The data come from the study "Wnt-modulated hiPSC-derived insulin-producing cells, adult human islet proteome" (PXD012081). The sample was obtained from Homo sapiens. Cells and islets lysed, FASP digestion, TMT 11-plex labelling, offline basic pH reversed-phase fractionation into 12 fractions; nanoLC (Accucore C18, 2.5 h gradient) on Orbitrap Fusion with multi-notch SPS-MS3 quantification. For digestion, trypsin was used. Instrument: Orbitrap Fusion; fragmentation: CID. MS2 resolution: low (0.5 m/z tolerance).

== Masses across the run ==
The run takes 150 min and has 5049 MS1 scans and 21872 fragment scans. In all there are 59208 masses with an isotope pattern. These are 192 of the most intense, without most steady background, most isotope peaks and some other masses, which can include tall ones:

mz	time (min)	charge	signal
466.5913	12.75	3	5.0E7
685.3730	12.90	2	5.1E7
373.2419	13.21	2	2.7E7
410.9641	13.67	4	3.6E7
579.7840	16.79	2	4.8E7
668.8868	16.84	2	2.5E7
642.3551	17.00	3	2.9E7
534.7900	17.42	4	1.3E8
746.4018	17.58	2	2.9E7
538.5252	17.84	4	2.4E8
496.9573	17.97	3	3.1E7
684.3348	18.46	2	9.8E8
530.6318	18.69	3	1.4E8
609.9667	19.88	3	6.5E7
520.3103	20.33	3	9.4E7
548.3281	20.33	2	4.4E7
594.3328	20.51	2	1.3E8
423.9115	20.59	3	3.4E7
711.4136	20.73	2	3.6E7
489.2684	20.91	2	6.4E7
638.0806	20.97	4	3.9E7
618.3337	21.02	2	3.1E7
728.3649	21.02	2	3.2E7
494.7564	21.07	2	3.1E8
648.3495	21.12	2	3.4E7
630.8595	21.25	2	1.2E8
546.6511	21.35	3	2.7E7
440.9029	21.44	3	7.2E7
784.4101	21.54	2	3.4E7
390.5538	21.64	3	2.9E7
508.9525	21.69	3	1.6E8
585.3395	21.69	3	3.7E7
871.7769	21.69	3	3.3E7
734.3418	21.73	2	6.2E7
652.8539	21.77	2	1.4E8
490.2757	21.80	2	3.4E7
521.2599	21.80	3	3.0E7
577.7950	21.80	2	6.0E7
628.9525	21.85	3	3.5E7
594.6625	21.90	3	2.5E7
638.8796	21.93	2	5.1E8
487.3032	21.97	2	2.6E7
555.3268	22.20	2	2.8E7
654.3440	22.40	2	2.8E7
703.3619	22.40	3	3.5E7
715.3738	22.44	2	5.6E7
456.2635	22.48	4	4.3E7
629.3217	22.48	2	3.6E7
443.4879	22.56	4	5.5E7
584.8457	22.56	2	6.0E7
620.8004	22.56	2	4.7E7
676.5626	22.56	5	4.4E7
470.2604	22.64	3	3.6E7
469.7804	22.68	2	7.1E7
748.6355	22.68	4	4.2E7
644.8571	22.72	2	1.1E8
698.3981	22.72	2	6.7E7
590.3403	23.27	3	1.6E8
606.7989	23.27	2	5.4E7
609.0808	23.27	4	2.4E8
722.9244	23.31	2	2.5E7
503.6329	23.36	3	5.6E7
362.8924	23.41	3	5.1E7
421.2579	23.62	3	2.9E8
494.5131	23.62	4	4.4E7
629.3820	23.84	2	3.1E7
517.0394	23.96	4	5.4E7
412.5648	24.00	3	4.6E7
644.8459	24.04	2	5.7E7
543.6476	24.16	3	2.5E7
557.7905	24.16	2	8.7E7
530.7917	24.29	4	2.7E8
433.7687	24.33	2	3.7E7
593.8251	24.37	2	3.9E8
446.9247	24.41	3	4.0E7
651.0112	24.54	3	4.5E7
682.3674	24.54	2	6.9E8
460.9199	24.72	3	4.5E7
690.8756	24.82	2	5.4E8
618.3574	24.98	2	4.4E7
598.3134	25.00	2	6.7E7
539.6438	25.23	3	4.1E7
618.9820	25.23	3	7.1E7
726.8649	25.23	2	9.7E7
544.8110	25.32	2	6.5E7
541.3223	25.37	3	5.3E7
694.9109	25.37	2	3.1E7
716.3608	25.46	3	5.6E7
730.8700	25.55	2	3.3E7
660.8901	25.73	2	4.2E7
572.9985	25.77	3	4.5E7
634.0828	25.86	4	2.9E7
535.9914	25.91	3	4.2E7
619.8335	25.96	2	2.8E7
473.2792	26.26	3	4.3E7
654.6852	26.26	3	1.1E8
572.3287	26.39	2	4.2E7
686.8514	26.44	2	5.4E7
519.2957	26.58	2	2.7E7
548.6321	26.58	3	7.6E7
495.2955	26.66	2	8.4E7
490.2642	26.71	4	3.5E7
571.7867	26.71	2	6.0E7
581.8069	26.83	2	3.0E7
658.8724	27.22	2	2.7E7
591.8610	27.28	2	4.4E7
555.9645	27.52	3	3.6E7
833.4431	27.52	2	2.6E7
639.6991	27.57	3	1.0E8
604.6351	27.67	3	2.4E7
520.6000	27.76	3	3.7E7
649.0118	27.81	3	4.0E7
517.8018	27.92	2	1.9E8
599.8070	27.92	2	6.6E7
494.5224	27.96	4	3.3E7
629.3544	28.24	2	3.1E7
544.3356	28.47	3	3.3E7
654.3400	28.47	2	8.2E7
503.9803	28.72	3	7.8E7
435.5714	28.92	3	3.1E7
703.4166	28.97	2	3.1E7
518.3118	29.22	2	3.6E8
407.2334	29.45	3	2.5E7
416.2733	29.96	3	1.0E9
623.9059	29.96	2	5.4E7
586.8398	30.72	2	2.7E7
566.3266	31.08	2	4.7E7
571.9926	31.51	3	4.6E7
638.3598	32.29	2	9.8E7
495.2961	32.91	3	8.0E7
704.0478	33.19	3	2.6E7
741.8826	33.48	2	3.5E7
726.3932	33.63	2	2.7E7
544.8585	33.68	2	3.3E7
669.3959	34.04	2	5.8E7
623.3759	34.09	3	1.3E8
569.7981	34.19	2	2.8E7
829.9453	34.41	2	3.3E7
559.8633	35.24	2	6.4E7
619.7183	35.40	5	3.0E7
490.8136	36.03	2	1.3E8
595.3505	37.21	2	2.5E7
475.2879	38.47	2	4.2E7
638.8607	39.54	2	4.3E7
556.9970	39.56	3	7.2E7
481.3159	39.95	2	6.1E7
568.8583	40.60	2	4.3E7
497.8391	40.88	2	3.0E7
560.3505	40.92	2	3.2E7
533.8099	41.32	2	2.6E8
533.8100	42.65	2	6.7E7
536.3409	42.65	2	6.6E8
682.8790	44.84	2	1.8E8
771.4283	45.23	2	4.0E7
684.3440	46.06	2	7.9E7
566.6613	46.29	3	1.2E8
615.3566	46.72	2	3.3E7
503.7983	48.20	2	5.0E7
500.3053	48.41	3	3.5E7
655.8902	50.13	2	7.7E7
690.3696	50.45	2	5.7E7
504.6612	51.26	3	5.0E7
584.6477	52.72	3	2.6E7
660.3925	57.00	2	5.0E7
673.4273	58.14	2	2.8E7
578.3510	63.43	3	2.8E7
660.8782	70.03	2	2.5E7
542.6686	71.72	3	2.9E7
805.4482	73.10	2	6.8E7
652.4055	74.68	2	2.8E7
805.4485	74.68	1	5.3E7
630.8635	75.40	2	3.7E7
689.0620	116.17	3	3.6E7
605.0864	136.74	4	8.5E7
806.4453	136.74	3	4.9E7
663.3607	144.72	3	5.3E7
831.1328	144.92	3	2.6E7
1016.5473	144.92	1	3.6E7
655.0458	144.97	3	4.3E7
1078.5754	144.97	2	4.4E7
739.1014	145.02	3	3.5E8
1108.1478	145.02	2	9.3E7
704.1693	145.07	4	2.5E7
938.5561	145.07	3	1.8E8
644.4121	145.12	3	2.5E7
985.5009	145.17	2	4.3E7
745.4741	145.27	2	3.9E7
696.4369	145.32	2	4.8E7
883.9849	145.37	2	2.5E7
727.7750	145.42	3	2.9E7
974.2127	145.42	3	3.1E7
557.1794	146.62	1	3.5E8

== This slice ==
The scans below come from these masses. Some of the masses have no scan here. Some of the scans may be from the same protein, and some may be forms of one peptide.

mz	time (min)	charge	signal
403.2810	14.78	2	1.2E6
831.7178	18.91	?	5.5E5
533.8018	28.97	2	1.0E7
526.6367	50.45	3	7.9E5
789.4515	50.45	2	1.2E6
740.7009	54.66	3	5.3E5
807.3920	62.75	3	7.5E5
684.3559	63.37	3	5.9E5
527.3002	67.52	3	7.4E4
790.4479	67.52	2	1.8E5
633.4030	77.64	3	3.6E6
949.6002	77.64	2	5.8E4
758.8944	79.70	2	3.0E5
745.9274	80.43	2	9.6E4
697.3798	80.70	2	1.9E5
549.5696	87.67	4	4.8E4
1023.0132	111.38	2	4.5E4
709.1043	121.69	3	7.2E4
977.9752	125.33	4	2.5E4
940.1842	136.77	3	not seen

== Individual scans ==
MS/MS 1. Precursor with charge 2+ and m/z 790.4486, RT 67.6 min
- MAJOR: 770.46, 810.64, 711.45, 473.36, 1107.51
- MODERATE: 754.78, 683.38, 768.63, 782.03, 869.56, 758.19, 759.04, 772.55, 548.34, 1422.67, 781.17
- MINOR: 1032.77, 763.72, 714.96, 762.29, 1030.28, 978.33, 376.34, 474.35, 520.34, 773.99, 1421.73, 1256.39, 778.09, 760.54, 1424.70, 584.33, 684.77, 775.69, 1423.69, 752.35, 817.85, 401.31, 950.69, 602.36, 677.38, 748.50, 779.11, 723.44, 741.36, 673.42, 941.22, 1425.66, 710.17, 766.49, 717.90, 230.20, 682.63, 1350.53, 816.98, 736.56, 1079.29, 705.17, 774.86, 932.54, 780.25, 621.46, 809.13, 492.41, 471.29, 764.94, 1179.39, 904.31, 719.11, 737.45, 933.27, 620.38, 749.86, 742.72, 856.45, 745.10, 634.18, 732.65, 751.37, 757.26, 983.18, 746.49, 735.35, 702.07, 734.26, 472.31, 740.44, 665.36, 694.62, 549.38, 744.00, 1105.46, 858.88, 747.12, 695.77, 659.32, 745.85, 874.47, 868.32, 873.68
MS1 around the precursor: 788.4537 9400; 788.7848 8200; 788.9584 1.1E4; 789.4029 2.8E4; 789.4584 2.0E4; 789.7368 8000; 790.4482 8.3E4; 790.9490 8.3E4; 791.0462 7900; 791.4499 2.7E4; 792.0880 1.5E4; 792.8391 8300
Interpreted peaks: y1 at 376.34; b2 at 401.31; y2 at 473.36; y2 iso1 at 474.35; a3 at 520.34; b3 at 548.34; b3 iso1 at 549.38; y3 at 602.36; y4 at 673.42; a4 at 683.38; b4 at 711.45; y5 at 770.46; b5 at 810.64; y6 at 869.56; y7 at 1032.77; b8 at 1107.51
Rank 1: (+229.16)-GNFYVPAEPK(+229.16)
Estimated confidence: 99%
Alternatives: none found
Protein: Large ribosomal subunit protein uL30 (RPL7, P18124)

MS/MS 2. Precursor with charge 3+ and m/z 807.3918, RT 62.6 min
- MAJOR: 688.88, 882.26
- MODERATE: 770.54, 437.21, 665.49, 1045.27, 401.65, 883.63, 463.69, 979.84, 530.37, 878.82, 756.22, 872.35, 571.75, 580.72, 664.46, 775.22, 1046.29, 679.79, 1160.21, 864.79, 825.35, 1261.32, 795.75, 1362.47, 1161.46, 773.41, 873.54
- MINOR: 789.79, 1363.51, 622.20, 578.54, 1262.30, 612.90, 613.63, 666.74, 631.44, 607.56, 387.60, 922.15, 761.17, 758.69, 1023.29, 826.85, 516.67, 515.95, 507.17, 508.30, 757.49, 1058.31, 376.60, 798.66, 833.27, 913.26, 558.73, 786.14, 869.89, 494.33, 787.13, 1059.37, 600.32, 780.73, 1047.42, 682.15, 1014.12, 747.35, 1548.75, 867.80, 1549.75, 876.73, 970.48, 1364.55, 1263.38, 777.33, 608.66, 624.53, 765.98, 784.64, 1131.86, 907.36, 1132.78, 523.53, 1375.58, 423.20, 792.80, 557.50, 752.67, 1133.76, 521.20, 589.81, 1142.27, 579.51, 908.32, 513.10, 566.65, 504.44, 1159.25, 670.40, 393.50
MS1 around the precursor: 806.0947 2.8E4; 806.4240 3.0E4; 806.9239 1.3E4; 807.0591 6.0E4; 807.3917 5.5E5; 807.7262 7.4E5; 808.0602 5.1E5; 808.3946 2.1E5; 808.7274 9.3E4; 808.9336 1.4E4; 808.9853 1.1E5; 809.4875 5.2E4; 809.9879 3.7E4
Interpreted peaks: b5^2+ at 401.65; b6^2+ at 437.21; b2 at 494.33; y8^2+ or b8^2+ at 580.72; b4 at 664.46; y4 at 665.49; a5 at 773.41; y11^2+ at 775.22; y5 at 825.35; b6 at 872.35; b6 iso1 at 873.54; y13^2+ or b13^2+ at 878.82; y6 at 882.26; y14^2+ at 907.36; b15^2+ at 979.84; y7 at 1045.27; y7 iso1 at 1046.29; b7 at 1058.31; b7 iso1 at 1059.37; y8 at 1160.21; y9 at 1261.32; y9 iso1 at 1262.30; y10 at 1362.47; y10 iso1 at 1363.51; b10 at 1375.58; y11 at 1548.75; y11 iso1 at 1549.75
Rank 1: (+229.16)-YTIGHAWTTDYGC(+57.02)SDSK(+229.16)
Estimated confidence: 99%
Alternatives: none found
Protein: Prolyl endopeptidase (PREP, P48147)

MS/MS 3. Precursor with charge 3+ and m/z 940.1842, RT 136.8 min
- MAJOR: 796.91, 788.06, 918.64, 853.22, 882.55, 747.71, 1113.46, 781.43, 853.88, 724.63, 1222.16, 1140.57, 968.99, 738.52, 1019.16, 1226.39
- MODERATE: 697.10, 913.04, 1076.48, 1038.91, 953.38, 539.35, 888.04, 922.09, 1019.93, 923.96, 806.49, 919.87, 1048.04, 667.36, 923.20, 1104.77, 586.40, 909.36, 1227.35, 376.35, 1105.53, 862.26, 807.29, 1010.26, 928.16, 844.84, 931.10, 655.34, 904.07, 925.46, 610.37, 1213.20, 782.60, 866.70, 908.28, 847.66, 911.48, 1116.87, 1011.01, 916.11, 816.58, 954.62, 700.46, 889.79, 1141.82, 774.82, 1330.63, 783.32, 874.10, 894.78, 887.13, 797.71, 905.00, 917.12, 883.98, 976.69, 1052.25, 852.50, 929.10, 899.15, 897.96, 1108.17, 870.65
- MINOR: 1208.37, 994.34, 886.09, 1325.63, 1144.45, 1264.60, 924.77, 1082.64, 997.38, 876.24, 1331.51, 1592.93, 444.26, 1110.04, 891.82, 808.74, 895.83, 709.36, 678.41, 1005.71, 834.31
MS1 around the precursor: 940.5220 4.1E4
Interpreted peaks: y1 at 376.35; y2 at 539.35; y3 at 610.37; y4 at 667.36; b8^2+ at 697.10; y5 at 724.63; b9^2+ at 747.71; y6 at 781.43; y6 iso1 at 782.60; b10^2+ at 796.91; b3 at 816.58; y14^2+ at 834.31; b11^2+ at 853.88; y7 at 882.55; y8 at 953.38; b13^2+ at 968.99; b15^2+ at 1048.04; b16^2+ at 1076.48; y9 at 1113.46; b18^2+ at 1140.57; b19^2+ at 1222.16; y10 at 1226.39; y10 iso1 at 1227.35; b7 at 1264.60; y11 at 1325.63; b10 at 1592.93
Rank 1: (+229.16)-DK(+229.16)NFSTLQTVLC(+57.02)ATGGGAYK(+229.16)
Estimated confidence: 99%
Alternatives: none found
Protein: Pantothenate kinase 3 (PANK3, Q9H999)

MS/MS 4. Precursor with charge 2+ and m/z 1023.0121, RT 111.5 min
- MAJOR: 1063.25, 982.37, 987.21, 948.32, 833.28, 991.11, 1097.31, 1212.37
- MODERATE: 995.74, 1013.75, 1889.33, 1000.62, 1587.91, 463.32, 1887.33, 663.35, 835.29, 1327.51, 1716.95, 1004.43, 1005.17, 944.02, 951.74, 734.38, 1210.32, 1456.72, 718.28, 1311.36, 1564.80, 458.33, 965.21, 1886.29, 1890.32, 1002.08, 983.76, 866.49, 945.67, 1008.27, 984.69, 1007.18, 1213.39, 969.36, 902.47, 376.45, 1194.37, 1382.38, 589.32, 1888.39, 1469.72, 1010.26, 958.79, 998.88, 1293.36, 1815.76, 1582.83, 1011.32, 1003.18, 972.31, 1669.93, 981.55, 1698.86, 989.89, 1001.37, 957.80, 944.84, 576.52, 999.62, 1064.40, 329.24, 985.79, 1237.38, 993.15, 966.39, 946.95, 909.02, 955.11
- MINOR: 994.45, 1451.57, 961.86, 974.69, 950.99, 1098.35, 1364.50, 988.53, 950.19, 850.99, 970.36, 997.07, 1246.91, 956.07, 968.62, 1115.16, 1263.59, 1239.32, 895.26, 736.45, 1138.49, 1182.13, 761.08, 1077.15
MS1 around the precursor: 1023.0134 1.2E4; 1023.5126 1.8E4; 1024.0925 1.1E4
Interpreted peaks: b1 at 329.24; b2 at 458.33; y2 at 463.32; b3 at 589.32; y4 at 663.35; b4 at 718.28; y5 at 734.38; b5 at 833.28; y6 at 835.29; b6 at 948.32; y7 at 982.37; p-H2O^2+ at 1013.75; b7 at 1063.25; b7 iso1 at 1064.40; y8 at 1097.31; y8 iso1 at 1098.35; b8 at 1210.32; y9 at 1212.37; y9 iso1 at 1213.39; b9-H2O at 1293.36; b9 at 1311.36; y10 at 1327.51; b10-H2O at 1364.50; b10 at 1382.38; b11-H2O at 1451.57; y11 at 1456.72; y12 at 1587.91
Rank 1: (+229.16)-VEMEDDDFTASLSK(+229.16)
Estimated confidence: 99%
Alternatives: none found
Protein: Voltage-dependent calcium channel subunit alpha-2/delta-1 (CACNA2D1, P54289)

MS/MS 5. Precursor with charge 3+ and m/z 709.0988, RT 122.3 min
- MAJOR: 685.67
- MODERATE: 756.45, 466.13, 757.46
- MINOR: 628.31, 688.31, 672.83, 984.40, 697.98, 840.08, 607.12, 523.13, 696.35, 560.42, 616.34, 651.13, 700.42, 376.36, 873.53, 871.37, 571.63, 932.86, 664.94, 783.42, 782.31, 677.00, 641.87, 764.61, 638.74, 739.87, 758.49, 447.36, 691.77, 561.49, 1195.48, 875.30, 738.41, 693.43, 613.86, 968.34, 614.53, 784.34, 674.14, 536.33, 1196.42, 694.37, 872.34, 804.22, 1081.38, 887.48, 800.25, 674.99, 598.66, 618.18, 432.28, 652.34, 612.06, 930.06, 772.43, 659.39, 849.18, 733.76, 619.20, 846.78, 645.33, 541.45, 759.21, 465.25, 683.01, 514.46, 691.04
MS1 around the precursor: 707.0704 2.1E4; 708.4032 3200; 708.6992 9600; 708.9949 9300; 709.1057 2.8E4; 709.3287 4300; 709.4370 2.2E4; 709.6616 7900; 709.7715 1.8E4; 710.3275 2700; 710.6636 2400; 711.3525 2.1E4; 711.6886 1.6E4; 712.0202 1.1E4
Interpreted peaks: y1 at 376.36; y2 at 447.36; b4^2+ at 466.13; y3 at 560.42; y3 iso1 at 561.49; b7^2+ at 628.31; b8^2+ at 685.67; y5 at 756.45; y5 iso1 at 757.46; b10^2+ at 783.42; b11^2+ at 840.08; y6 at 871.37; y6 iso1 at 872.34
Rank 1: (+229.16)-DLK(+229.16)DNPLDPVLAK(+229.16)
Estimated confidence: 99%
Alternatives: none found
Protein: Leucine-rich repeat-containing protein 59 (LRRC59, Q96AG4)

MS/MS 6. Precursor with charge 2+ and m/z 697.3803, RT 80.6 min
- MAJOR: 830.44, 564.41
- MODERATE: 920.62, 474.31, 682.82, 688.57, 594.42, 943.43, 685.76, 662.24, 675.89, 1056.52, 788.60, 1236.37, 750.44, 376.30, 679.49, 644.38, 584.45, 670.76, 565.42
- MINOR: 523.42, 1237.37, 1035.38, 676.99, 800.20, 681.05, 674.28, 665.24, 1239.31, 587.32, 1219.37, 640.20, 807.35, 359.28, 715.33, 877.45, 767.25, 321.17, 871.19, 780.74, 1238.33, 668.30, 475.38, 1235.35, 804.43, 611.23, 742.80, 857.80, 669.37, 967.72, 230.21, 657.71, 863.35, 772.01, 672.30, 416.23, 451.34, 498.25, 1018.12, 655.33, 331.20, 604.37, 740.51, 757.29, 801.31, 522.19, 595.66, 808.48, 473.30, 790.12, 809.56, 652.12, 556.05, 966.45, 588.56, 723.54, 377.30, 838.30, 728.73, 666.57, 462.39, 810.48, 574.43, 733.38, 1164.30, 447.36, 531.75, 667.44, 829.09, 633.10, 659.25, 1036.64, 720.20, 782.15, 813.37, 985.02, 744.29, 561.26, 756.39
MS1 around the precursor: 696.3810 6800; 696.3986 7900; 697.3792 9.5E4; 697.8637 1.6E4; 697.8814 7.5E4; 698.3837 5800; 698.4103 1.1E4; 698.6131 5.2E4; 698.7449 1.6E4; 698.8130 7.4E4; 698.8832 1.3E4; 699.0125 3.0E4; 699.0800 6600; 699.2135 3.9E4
Interpreted peaks: y2-NH3 at 321.17; b1 at 359.28; y3 at 451.34; b2 at 474.31; b2 iso1 at 475.38; y4 at 564.41; y4 iso1 at 565.42; b3 at 587.32; y5 at 679.49; p-H2O^2+ at 688.57; b4 at 715.33; b5-NH3 at 813.37; b5 at 830.44; y7 at 920.62; b6 at 943.43; y8 at 1035.38; b7 at 1056.52
Rank 1: (+229.16)-EDIQDIIYR
Estimated confidence: 99%
Alternatives: none found
Protein: PMS1 protein homolog 1 (PMS1, P54277)

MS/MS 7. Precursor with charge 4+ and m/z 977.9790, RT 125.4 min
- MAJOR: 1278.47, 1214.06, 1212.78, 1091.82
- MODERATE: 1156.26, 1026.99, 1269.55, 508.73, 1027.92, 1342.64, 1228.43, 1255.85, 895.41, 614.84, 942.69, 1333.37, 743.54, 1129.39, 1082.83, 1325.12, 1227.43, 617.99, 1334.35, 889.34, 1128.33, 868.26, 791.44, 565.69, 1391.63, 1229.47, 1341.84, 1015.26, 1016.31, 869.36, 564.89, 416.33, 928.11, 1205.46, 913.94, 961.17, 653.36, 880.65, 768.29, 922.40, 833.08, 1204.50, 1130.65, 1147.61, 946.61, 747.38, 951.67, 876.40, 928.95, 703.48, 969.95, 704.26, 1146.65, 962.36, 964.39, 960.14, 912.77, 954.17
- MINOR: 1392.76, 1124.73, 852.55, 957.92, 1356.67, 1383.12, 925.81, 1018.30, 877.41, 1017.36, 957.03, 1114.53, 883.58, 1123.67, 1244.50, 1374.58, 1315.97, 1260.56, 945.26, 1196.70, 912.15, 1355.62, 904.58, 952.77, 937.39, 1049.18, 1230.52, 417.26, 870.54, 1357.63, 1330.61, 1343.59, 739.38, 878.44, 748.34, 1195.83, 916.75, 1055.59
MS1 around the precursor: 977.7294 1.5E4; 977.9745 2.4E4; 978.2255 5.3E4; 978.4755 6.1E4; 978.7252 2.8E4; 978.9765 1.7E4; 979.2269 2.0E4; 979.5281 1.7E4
Interpreted peaks: b1 at 416.33; b1 iso1 at 417.26; y8^2+ at 703.48; b4 at 739.38; y4 at 747.38; y4 iso1 at 748.34; b5 at 868.26; y5 at 876.40; y13^2+ at 1026.99; b16^2+ at 1123.67; b8 at 1227.43; y18^2+ at 1341.84; b9 at 1355.62; y19^2+ at 1391.63
Rank 1: (+229.16)-WPPEEFLVQEDEQDNC(+57.02)EETAK(+229.16)ENK(+229.16)EQ
Estimated confidence: 99%
Alternatives: none found
Protein: Protein LBH (LBH, Q53QV2)

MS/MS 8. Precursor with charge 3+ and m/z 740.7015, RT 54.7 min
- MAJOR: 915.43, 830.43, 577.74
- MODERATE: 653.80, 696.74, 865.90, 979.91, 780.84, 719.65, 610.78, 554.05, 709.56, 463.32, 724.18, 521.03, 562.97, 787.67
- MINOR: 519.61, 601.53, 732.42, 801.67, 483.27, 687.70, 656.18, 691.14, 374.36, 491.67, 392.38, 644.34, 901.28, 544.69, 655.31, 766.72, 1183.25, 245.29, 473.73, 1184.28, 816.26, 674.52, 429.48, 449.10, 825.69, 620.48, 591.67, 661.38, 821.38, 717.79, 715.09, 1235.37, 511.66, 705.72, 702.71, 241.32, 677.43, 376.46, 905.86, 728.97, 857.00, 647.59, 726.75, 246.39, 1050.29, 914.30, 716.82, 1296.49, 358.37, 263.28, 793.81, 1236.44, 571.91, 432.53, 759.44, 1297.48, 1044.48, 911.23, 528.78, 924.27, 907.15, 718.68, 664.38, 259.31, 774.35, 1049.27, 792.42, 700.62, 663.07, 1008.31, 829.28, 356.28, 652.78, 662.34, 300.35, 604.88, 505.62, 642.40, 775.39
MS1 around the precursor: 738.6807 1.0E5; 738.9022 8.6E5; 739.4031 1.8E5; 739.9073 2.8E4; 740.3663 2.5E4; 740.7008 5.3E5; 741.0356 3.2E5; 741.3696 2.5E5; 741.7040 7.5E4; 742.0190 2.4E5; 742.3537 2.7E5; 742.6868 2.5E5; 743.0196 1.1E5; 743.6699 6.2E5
Interpreted peaks: b8^2+ at 519.61; b9-H2O^2+ or b14^3+ at 554.05; b9^2+ at 562.97; b15^3+ at 577.74; b17^3+ at 653.80; b11^2+ at 655.31; y6 at 661.38; y6 iso1 at 662.34; b18^3+ at 696.74; b12^2+ at 724.18; b13^2+ at 780.84; b6 at 787.67; b14^2+ at 830.43; b15^2+ at 865.90; b16^2+ at 915.43; b17^2+ at 979.91
Rank 1: (+229.16)-C(+57.02)GSGPVHISGQHLVAVEED
Estimated confidence: 99%
Alternatives: none found
Protein: Nucleophosmin (NPM1, P06748)

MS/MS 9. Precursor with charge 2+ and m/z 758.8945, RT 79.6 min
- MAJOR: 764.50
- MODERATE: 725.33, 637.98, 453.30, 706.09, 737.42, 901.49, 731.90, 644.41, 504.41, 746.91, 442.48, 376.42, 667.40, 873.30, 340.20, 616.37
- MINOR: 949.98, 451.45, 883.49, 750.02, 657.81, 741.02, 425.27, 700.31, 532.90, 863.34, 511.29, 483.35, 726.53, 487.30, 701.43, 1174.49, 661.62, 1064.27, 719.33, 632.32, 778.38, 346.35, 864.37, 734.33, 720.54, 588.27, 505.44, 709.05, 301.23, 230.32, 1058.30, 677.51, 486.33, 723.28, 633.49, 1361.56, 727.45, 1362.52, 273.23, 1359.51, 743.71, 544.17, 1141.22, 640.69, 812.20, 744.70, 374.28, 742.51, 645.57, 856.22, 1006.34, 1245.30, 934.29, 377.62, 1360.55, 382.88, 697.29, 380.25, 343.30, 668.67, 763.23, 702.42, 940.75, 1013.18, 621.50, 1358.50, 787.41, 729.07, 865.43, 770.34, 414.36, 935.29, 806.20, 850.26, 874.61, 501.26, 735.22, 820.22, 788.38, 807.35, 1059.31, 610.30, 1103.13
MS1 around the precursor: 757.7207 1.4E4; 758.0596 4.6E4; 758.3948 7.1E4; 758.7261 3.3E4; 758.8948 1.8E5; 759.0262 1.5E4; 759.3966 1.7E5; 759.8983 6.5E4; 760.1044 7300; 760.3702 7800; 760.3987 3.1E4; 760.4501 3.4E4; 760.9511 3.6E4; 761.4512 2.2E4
Interpreted peaks: b1 at 343.30; b3-H2O at 483.35; y5 at 644.41; y5 iso1 at 645.57; b6 at 873.30; y10 at 1174.49
Rank 1: (+229.16)-LASC(+57.02)PDSWVPR
Estimated confidence: 90%
Alternatives: none found
Protein: Histone deacetylase 7 (HDAC7, Q8WUI4)

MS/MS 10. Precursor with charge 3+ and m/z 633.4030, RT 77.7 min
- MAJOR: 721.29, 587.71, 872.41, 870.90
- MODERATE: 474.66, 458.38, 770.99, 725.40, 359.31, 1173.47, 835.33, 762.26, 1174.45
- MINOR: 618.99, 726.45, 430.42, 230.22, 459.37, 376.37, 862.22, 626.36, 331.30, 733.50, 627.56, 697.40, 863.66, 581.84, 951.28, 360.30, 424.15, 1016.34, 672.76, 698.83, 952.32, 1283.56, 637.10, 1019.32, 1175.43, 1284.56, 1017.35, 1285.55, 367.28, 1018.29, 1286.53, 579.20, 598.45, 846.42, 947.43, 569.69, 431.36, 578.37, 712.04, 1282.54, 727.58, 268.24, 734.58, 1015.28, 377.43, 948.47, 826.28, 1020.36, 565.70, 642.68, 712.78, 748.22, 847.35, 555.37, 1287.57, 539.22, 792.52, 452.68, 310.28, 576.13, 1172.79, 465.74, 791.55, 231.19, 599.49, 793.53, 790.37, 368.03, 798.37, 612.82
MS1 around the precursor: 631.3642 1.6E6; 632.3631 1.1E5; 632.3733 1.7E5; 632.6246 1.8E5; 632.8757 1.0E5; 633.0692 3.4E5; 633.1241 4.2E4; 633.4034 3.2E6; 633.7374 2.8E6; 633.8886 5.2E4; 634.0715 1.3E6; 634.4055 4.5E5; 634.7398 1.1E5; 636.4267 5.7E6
Interpreted peaks: a1 at 331.30; b1 or y1-NH3 at 359.31; y2^2+ at 367.28; y1 at 376.37; y1 iso1 at 377.43; a2 at 430.42; b2 at 458.38; b2 iso1 at 459.37; y4^2+ at 474.66; y6^2+ at 587.71; b4 at 626.36; y7^2+ at 637.10; y8^2+ at 672.76; y9^2+ at 721.29; b5 at 725.40; b5 iso1 at 726.45; y2 at 733.50; y2 iso1 at 734.58; b10^2+ or y10-NH3^2+ at 762.26; y10^2+ at 770.99; y3 at 846.42; y3 iso1 at 847.35; y6 at 1173.47; y6 iso1 at 1174.45
Rank 1: (+229.16)-EVPAVPETLK(+229.16)K(+229.16)
Estimated confidence: 99%
Alternatives: none found
Protein: Large ribosomal subunit protein uL30 (RPL7, P18124)

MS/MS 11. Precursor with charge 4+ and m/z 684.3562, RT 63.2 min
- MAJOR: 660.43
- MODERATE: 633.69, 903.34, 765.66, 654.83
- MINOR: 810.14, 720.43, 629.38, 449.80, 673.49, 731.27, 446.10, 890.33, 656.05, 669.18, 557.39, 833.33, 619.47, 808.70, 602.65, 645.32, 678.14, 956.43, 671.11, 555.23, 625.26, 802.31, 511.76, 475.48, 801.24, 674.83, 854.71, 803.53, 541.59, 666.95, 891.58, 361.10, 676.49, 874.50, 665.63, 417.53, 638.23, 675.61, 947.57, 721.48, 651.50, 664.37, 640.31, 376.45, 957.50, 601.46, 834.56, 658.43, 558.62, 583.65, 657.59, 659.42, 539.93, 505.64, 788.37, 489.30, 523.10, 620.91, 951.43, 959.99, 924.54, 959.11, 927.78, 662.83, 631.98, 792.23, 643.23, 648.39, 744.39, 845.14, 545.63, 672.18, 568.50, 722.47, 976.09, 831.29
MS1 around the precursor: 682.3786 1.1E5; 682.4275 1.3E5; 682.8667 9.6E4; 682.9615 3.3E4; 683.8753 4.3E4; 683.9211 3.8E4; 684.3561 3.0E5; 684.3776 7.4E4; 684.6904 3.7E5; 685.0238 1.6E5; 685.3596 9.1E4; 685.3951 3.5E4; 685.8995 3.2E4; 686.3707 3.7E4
Interpreted peaks: none
Rank 1: no peptide assigned

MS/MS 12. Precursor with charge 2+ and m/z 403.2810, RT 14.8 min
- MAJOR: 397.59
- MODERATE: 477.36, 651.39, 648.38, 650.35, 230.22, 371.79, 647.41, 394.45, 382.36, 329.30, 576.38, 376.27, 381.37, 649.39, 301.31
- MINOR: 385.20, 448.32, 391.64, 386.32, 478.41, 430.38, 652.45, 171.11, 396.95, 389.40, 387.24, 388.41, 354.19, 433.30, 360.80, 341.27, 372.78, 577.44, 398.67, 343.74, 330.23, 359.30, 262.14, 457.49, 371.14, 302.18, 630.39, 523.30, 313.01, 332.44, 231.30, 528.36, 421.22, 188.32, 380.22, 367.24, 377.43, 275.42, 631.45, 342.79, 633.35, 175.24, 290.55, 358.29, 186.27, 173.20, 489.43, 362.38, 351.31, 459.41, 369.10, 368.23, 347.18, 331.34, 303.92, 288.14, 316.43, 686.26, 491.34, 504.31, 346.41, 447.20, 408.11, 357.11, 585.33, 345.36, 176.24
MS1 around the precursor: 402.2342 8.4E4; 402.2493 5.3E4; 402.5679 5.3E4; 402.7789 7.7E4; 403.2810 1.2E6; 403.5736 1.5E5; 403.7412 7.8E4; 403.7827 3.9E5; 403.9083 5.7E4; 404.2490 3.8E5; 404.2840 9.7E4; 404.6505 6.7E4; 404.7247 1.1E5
Interpreted peaks: none
Rank 1: no confident match

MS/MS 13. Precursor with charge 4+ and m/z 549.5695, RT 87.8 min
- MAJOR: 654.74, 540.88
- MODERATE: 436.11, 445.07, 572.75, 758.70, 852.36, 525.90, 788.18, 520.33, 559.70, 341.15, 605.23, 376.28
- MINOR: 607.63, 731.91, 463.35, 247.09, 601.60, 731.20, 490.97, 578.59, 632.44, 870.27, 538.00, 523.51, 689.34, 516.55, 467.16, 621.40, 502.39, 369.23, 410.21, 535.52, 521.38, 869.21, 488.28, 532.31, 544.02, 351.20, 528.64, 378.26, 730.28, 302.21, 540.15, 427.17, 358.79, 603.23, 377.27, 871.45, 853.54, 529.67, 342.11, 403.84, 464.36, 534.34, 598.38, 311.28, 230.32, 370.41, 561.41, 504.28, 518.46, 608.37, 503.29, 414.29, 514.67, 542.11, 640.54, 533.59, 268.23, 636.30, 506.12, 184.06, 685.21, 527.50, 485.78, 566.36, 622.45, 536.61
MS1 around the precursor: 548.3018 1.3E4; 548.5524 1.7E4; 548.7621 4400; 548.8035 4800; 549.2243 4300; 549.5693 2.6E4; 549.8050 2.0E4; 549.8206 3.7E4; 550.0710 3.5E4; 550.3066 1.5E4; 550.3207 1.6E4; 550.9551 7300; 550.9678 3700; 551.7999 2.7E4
Interpreted peaks: y1 at 376.28; y1 iso1 at 377.27; y7^2+ at 445.07; y2 at 463.35; y2 iso1 at 464.36; y3-H2O at 502.39; y3-H2O iso1 at 503.29; y3 at 520.33; y3 iso1 at 521.38; b12^3+ at 525.90; y9^2+ or b13^3+ at 559.70; b8^2+ or b3-NH3 at 605.23; b15^3+ at 607.63; y4 at 621.40; b9^2+ at 654.74; b12^2+ at 788.18
Rank 1: (+229.16)-RVHLMNPMVPGLTGSK(+229.16)
Estimated confidence: 98%
Alternatives: none found
Protein: Tyrosine--tRNA ligase, cytoplasmic (YARS1, P54577)

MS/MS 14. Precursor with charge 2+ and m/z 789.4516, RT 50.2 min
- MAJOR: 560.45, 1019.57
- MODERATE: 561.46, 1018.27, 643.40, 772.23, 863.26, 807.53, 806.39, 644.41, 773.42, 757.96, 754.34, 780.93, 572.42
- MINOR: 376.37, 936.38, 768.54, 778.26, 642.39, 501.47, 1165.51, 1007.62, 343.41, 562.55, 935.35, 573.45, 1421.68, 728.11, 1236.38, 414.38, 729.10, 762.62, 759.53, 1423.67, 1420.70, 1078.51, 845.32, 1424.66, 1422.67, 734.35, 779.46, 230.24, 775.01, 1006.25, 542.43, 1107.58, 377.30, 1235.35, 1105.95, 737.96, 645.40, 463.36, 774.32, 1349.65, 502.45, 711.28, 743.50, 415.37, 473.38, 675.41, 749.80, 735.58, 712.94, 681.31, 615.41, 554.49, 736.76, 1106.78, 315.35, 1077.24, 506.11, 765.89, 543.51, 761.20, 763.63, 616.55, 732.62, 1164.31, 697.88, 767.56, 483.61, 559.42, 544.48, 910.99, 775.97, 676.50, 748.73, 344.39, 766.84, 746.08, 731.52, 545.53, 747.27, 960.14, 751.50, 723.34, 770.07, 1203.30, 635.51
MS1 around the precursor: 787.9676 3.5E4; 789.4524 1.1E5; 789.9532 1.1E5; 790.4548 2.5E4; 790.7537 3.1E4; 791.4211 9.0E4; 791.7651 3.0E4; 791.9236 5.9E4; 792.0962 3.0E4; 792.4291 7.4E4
Interpreted peaks: b1 at 343.41; y1 at 376.37; y1 iso1 at 377.30; b2 at 414.38; y2 at 463.36; a3 at 473.38; b3 at 501.47; b3 iso1 at 502.45; y3-H2O at 542.43; y3 at 560.45; y3 iso1 at 561.46; b4 at 572.42; b4 iso1 at 573.45; b5 at 643.40; y4 at 675.41; y5-H2O at 754.34; y5 at 772.23; y5 iso1 at 773.42; b6 at 806.39; b8 at 1018.27
Rank 1: (+229.16)-LASAAYPDPSK(+229.16)
Estimated confidence: 99%
Alternatives: none found
Protein: Tyrosine--tRNA ligase, cytoplasmic (YARS1, P54577)

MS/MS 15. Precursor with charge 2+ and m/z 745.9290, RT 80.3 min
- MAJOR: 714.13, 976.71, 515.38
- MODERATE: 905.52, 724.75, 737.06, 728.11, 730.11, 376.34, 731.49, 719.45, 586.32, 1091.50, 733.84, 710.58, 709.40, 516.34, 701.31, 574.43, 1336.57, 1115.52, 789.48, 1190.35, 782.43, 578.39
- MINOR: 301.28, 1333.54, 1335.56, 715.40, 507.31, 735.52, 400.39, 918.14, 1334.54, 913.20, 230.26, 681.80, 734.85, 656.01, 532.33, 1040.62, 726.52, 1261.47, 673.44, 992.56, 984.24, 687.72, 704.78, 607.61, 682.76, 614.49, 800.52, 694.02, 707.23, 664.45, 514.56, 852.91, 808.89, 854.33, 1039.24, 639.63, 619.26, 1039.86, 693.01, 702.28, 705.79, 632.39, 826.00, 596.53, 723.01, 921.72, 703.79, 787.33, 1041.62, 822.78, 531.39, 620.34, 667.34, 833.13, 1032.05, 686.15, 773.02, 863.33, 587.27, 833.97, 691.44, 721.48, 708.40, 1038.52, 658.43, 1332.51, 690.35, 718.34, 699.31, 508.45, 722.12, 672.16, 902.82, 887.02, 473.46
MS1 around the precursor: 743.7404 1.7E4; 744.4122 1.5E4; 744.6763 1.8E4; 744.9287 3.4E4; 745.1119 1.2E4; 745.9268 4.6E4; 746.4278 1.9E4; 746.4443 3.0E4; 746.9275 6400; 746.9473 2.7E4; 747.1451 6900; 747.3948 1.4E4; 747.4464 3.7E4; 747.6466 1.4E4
Interpreted peaks: b1 at 301.28; y1 at 376.34; b2 at 400.39; y2 at 507.31; y2 iso1 at 508.45; b3 at 515.38; b3 iso1 at 516.34; y3 at 578.39; b4 at 586.32; b4 iso1 at 587.27; y4-H2O at 691.44; y4 at 709.40; p-H2O^2+ at 737.06; b6 at 782.43; y6 at 905.52; y7 at 976.71; y8 at 1091.50; b9 at 1115.52
Rank 1: (+229.16)-AVDAPVMAMK(+229.16)
Estimated confidence: 99%
Alternatives: none found
Protein: PMS1 protein homolog 1 (PMS1, P54277)

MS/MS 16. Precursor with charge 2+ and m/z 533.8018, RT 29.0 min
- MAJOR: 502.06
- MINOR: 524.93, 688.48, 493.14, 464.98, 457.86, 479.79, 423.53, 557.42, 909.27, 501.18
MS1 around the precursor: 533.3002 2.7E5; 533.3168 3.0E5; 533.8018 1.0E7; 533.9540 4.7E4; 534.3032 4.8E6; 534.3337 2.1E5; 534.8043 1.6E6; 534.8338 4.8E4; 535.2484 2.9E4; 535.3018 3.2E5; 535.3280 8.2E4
Interpreted peaks: y4-NH3 at 493.14; p-H2O^2+ at 524.93; b3 at 557.42; b4 at 688.48
Rank 1: (+229.16)-TILMM(+15.99)GR
Estimated confidence: 80%
Alternatives: (+229.16)-TILM(+15.99)MGR (confidence 10%)
The fragments leave the site open.
Protein: Elongation factor 2 (EEF2, P13639)

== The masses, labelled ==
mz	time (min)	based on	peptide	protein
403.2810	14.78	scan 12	unknown	-
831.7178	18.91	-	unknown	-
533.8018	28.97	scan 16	(+229.16)-TILMM(+15.99)GR (site uncertain)	EEF2
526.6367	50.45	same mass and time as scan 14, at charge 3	(+229.16)-LASAAYPDPSK(+229.16)	YARS1
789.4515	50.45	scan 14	(+229.16)-LASAAYPDPSK(+229.16)	YARS1
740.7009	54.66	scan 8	(+229.16)-C(+57.02)GSGPVHISGQHLVAVEED	NPM1
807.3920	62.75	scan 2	(+229.16)-YTIGHAWTTDYGC(+57.02)SDSK(+229.16)	PREP
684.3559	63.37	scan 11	unknown	-
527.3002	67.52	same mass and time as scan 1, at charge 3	(+229.16)-GNFYVPAEPK(+229.16)	RPL7
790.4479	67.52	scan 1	(+229.16)-GNFYVPAEPK(+229.16)	RPL7
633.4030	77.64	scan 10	(+229.16)-EVPAVPETLK(+229.16)K(+229.16)	RPL7
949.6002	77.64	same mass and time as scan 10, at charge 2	(+229.16)-EVPAVPETLK(+229.16)K(+229.16)	RPL7
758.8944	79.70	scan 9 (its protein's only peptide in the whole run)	(+229.16)-LASC(+57.02)PDSWVPR	HDAC7 (rests on one peptide)
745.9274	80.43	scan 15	(+229.16)-AVDAPVMAMK(+229.16)	PMS1
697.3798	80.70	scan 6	(+229.16)-EDIQDIIYR	PMS1
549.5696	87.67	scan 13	(+229.16)-RVHLMNPMVPGLTGSK(+229.16)	YARS1
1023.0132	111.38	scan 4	(+229.16)-VEMEDDDFTASLSK(+229.16)	CACNA2D1
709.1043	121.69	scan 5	(+229.16)-DLK(+229.16)DNPLDPVLAK(+229.16)	LRRC59
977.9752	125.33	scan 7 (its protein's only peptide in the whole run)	(+229.16)-WPPEEFLVQEDEQDNC(+57.02)EETAK(+229.16)ENK(+229.16)EQ	LBH (rests on one peptide)
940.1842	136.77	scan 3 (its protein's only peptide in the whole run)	(+229.16)-DK(+229.16)NFSTLQTVLC(+57.02)ATGGGAYK(+229.16)	PANK3 (rests on one peptide)

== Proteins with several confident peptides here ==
- Scans 1 and 10: 2 peptides of Large ribosomal subunit protein uL30 (RPL7, P18124). These scans cover residues 10-20 and 79-88 of its 248 residues.
- Scans 6 and 15: 2 peptides of PMS1 protein homolog 1 (PMS1, P54277). These scans cover residues 63-72 and 895-903 of its 932 residues.
- Scans 13 and 14: 2 peptides of Tyrosine--tRNA ligase, cytoplasmic (YARS1, P54577). These scans cover residues 207-222 and 336-346 of its 528 residues.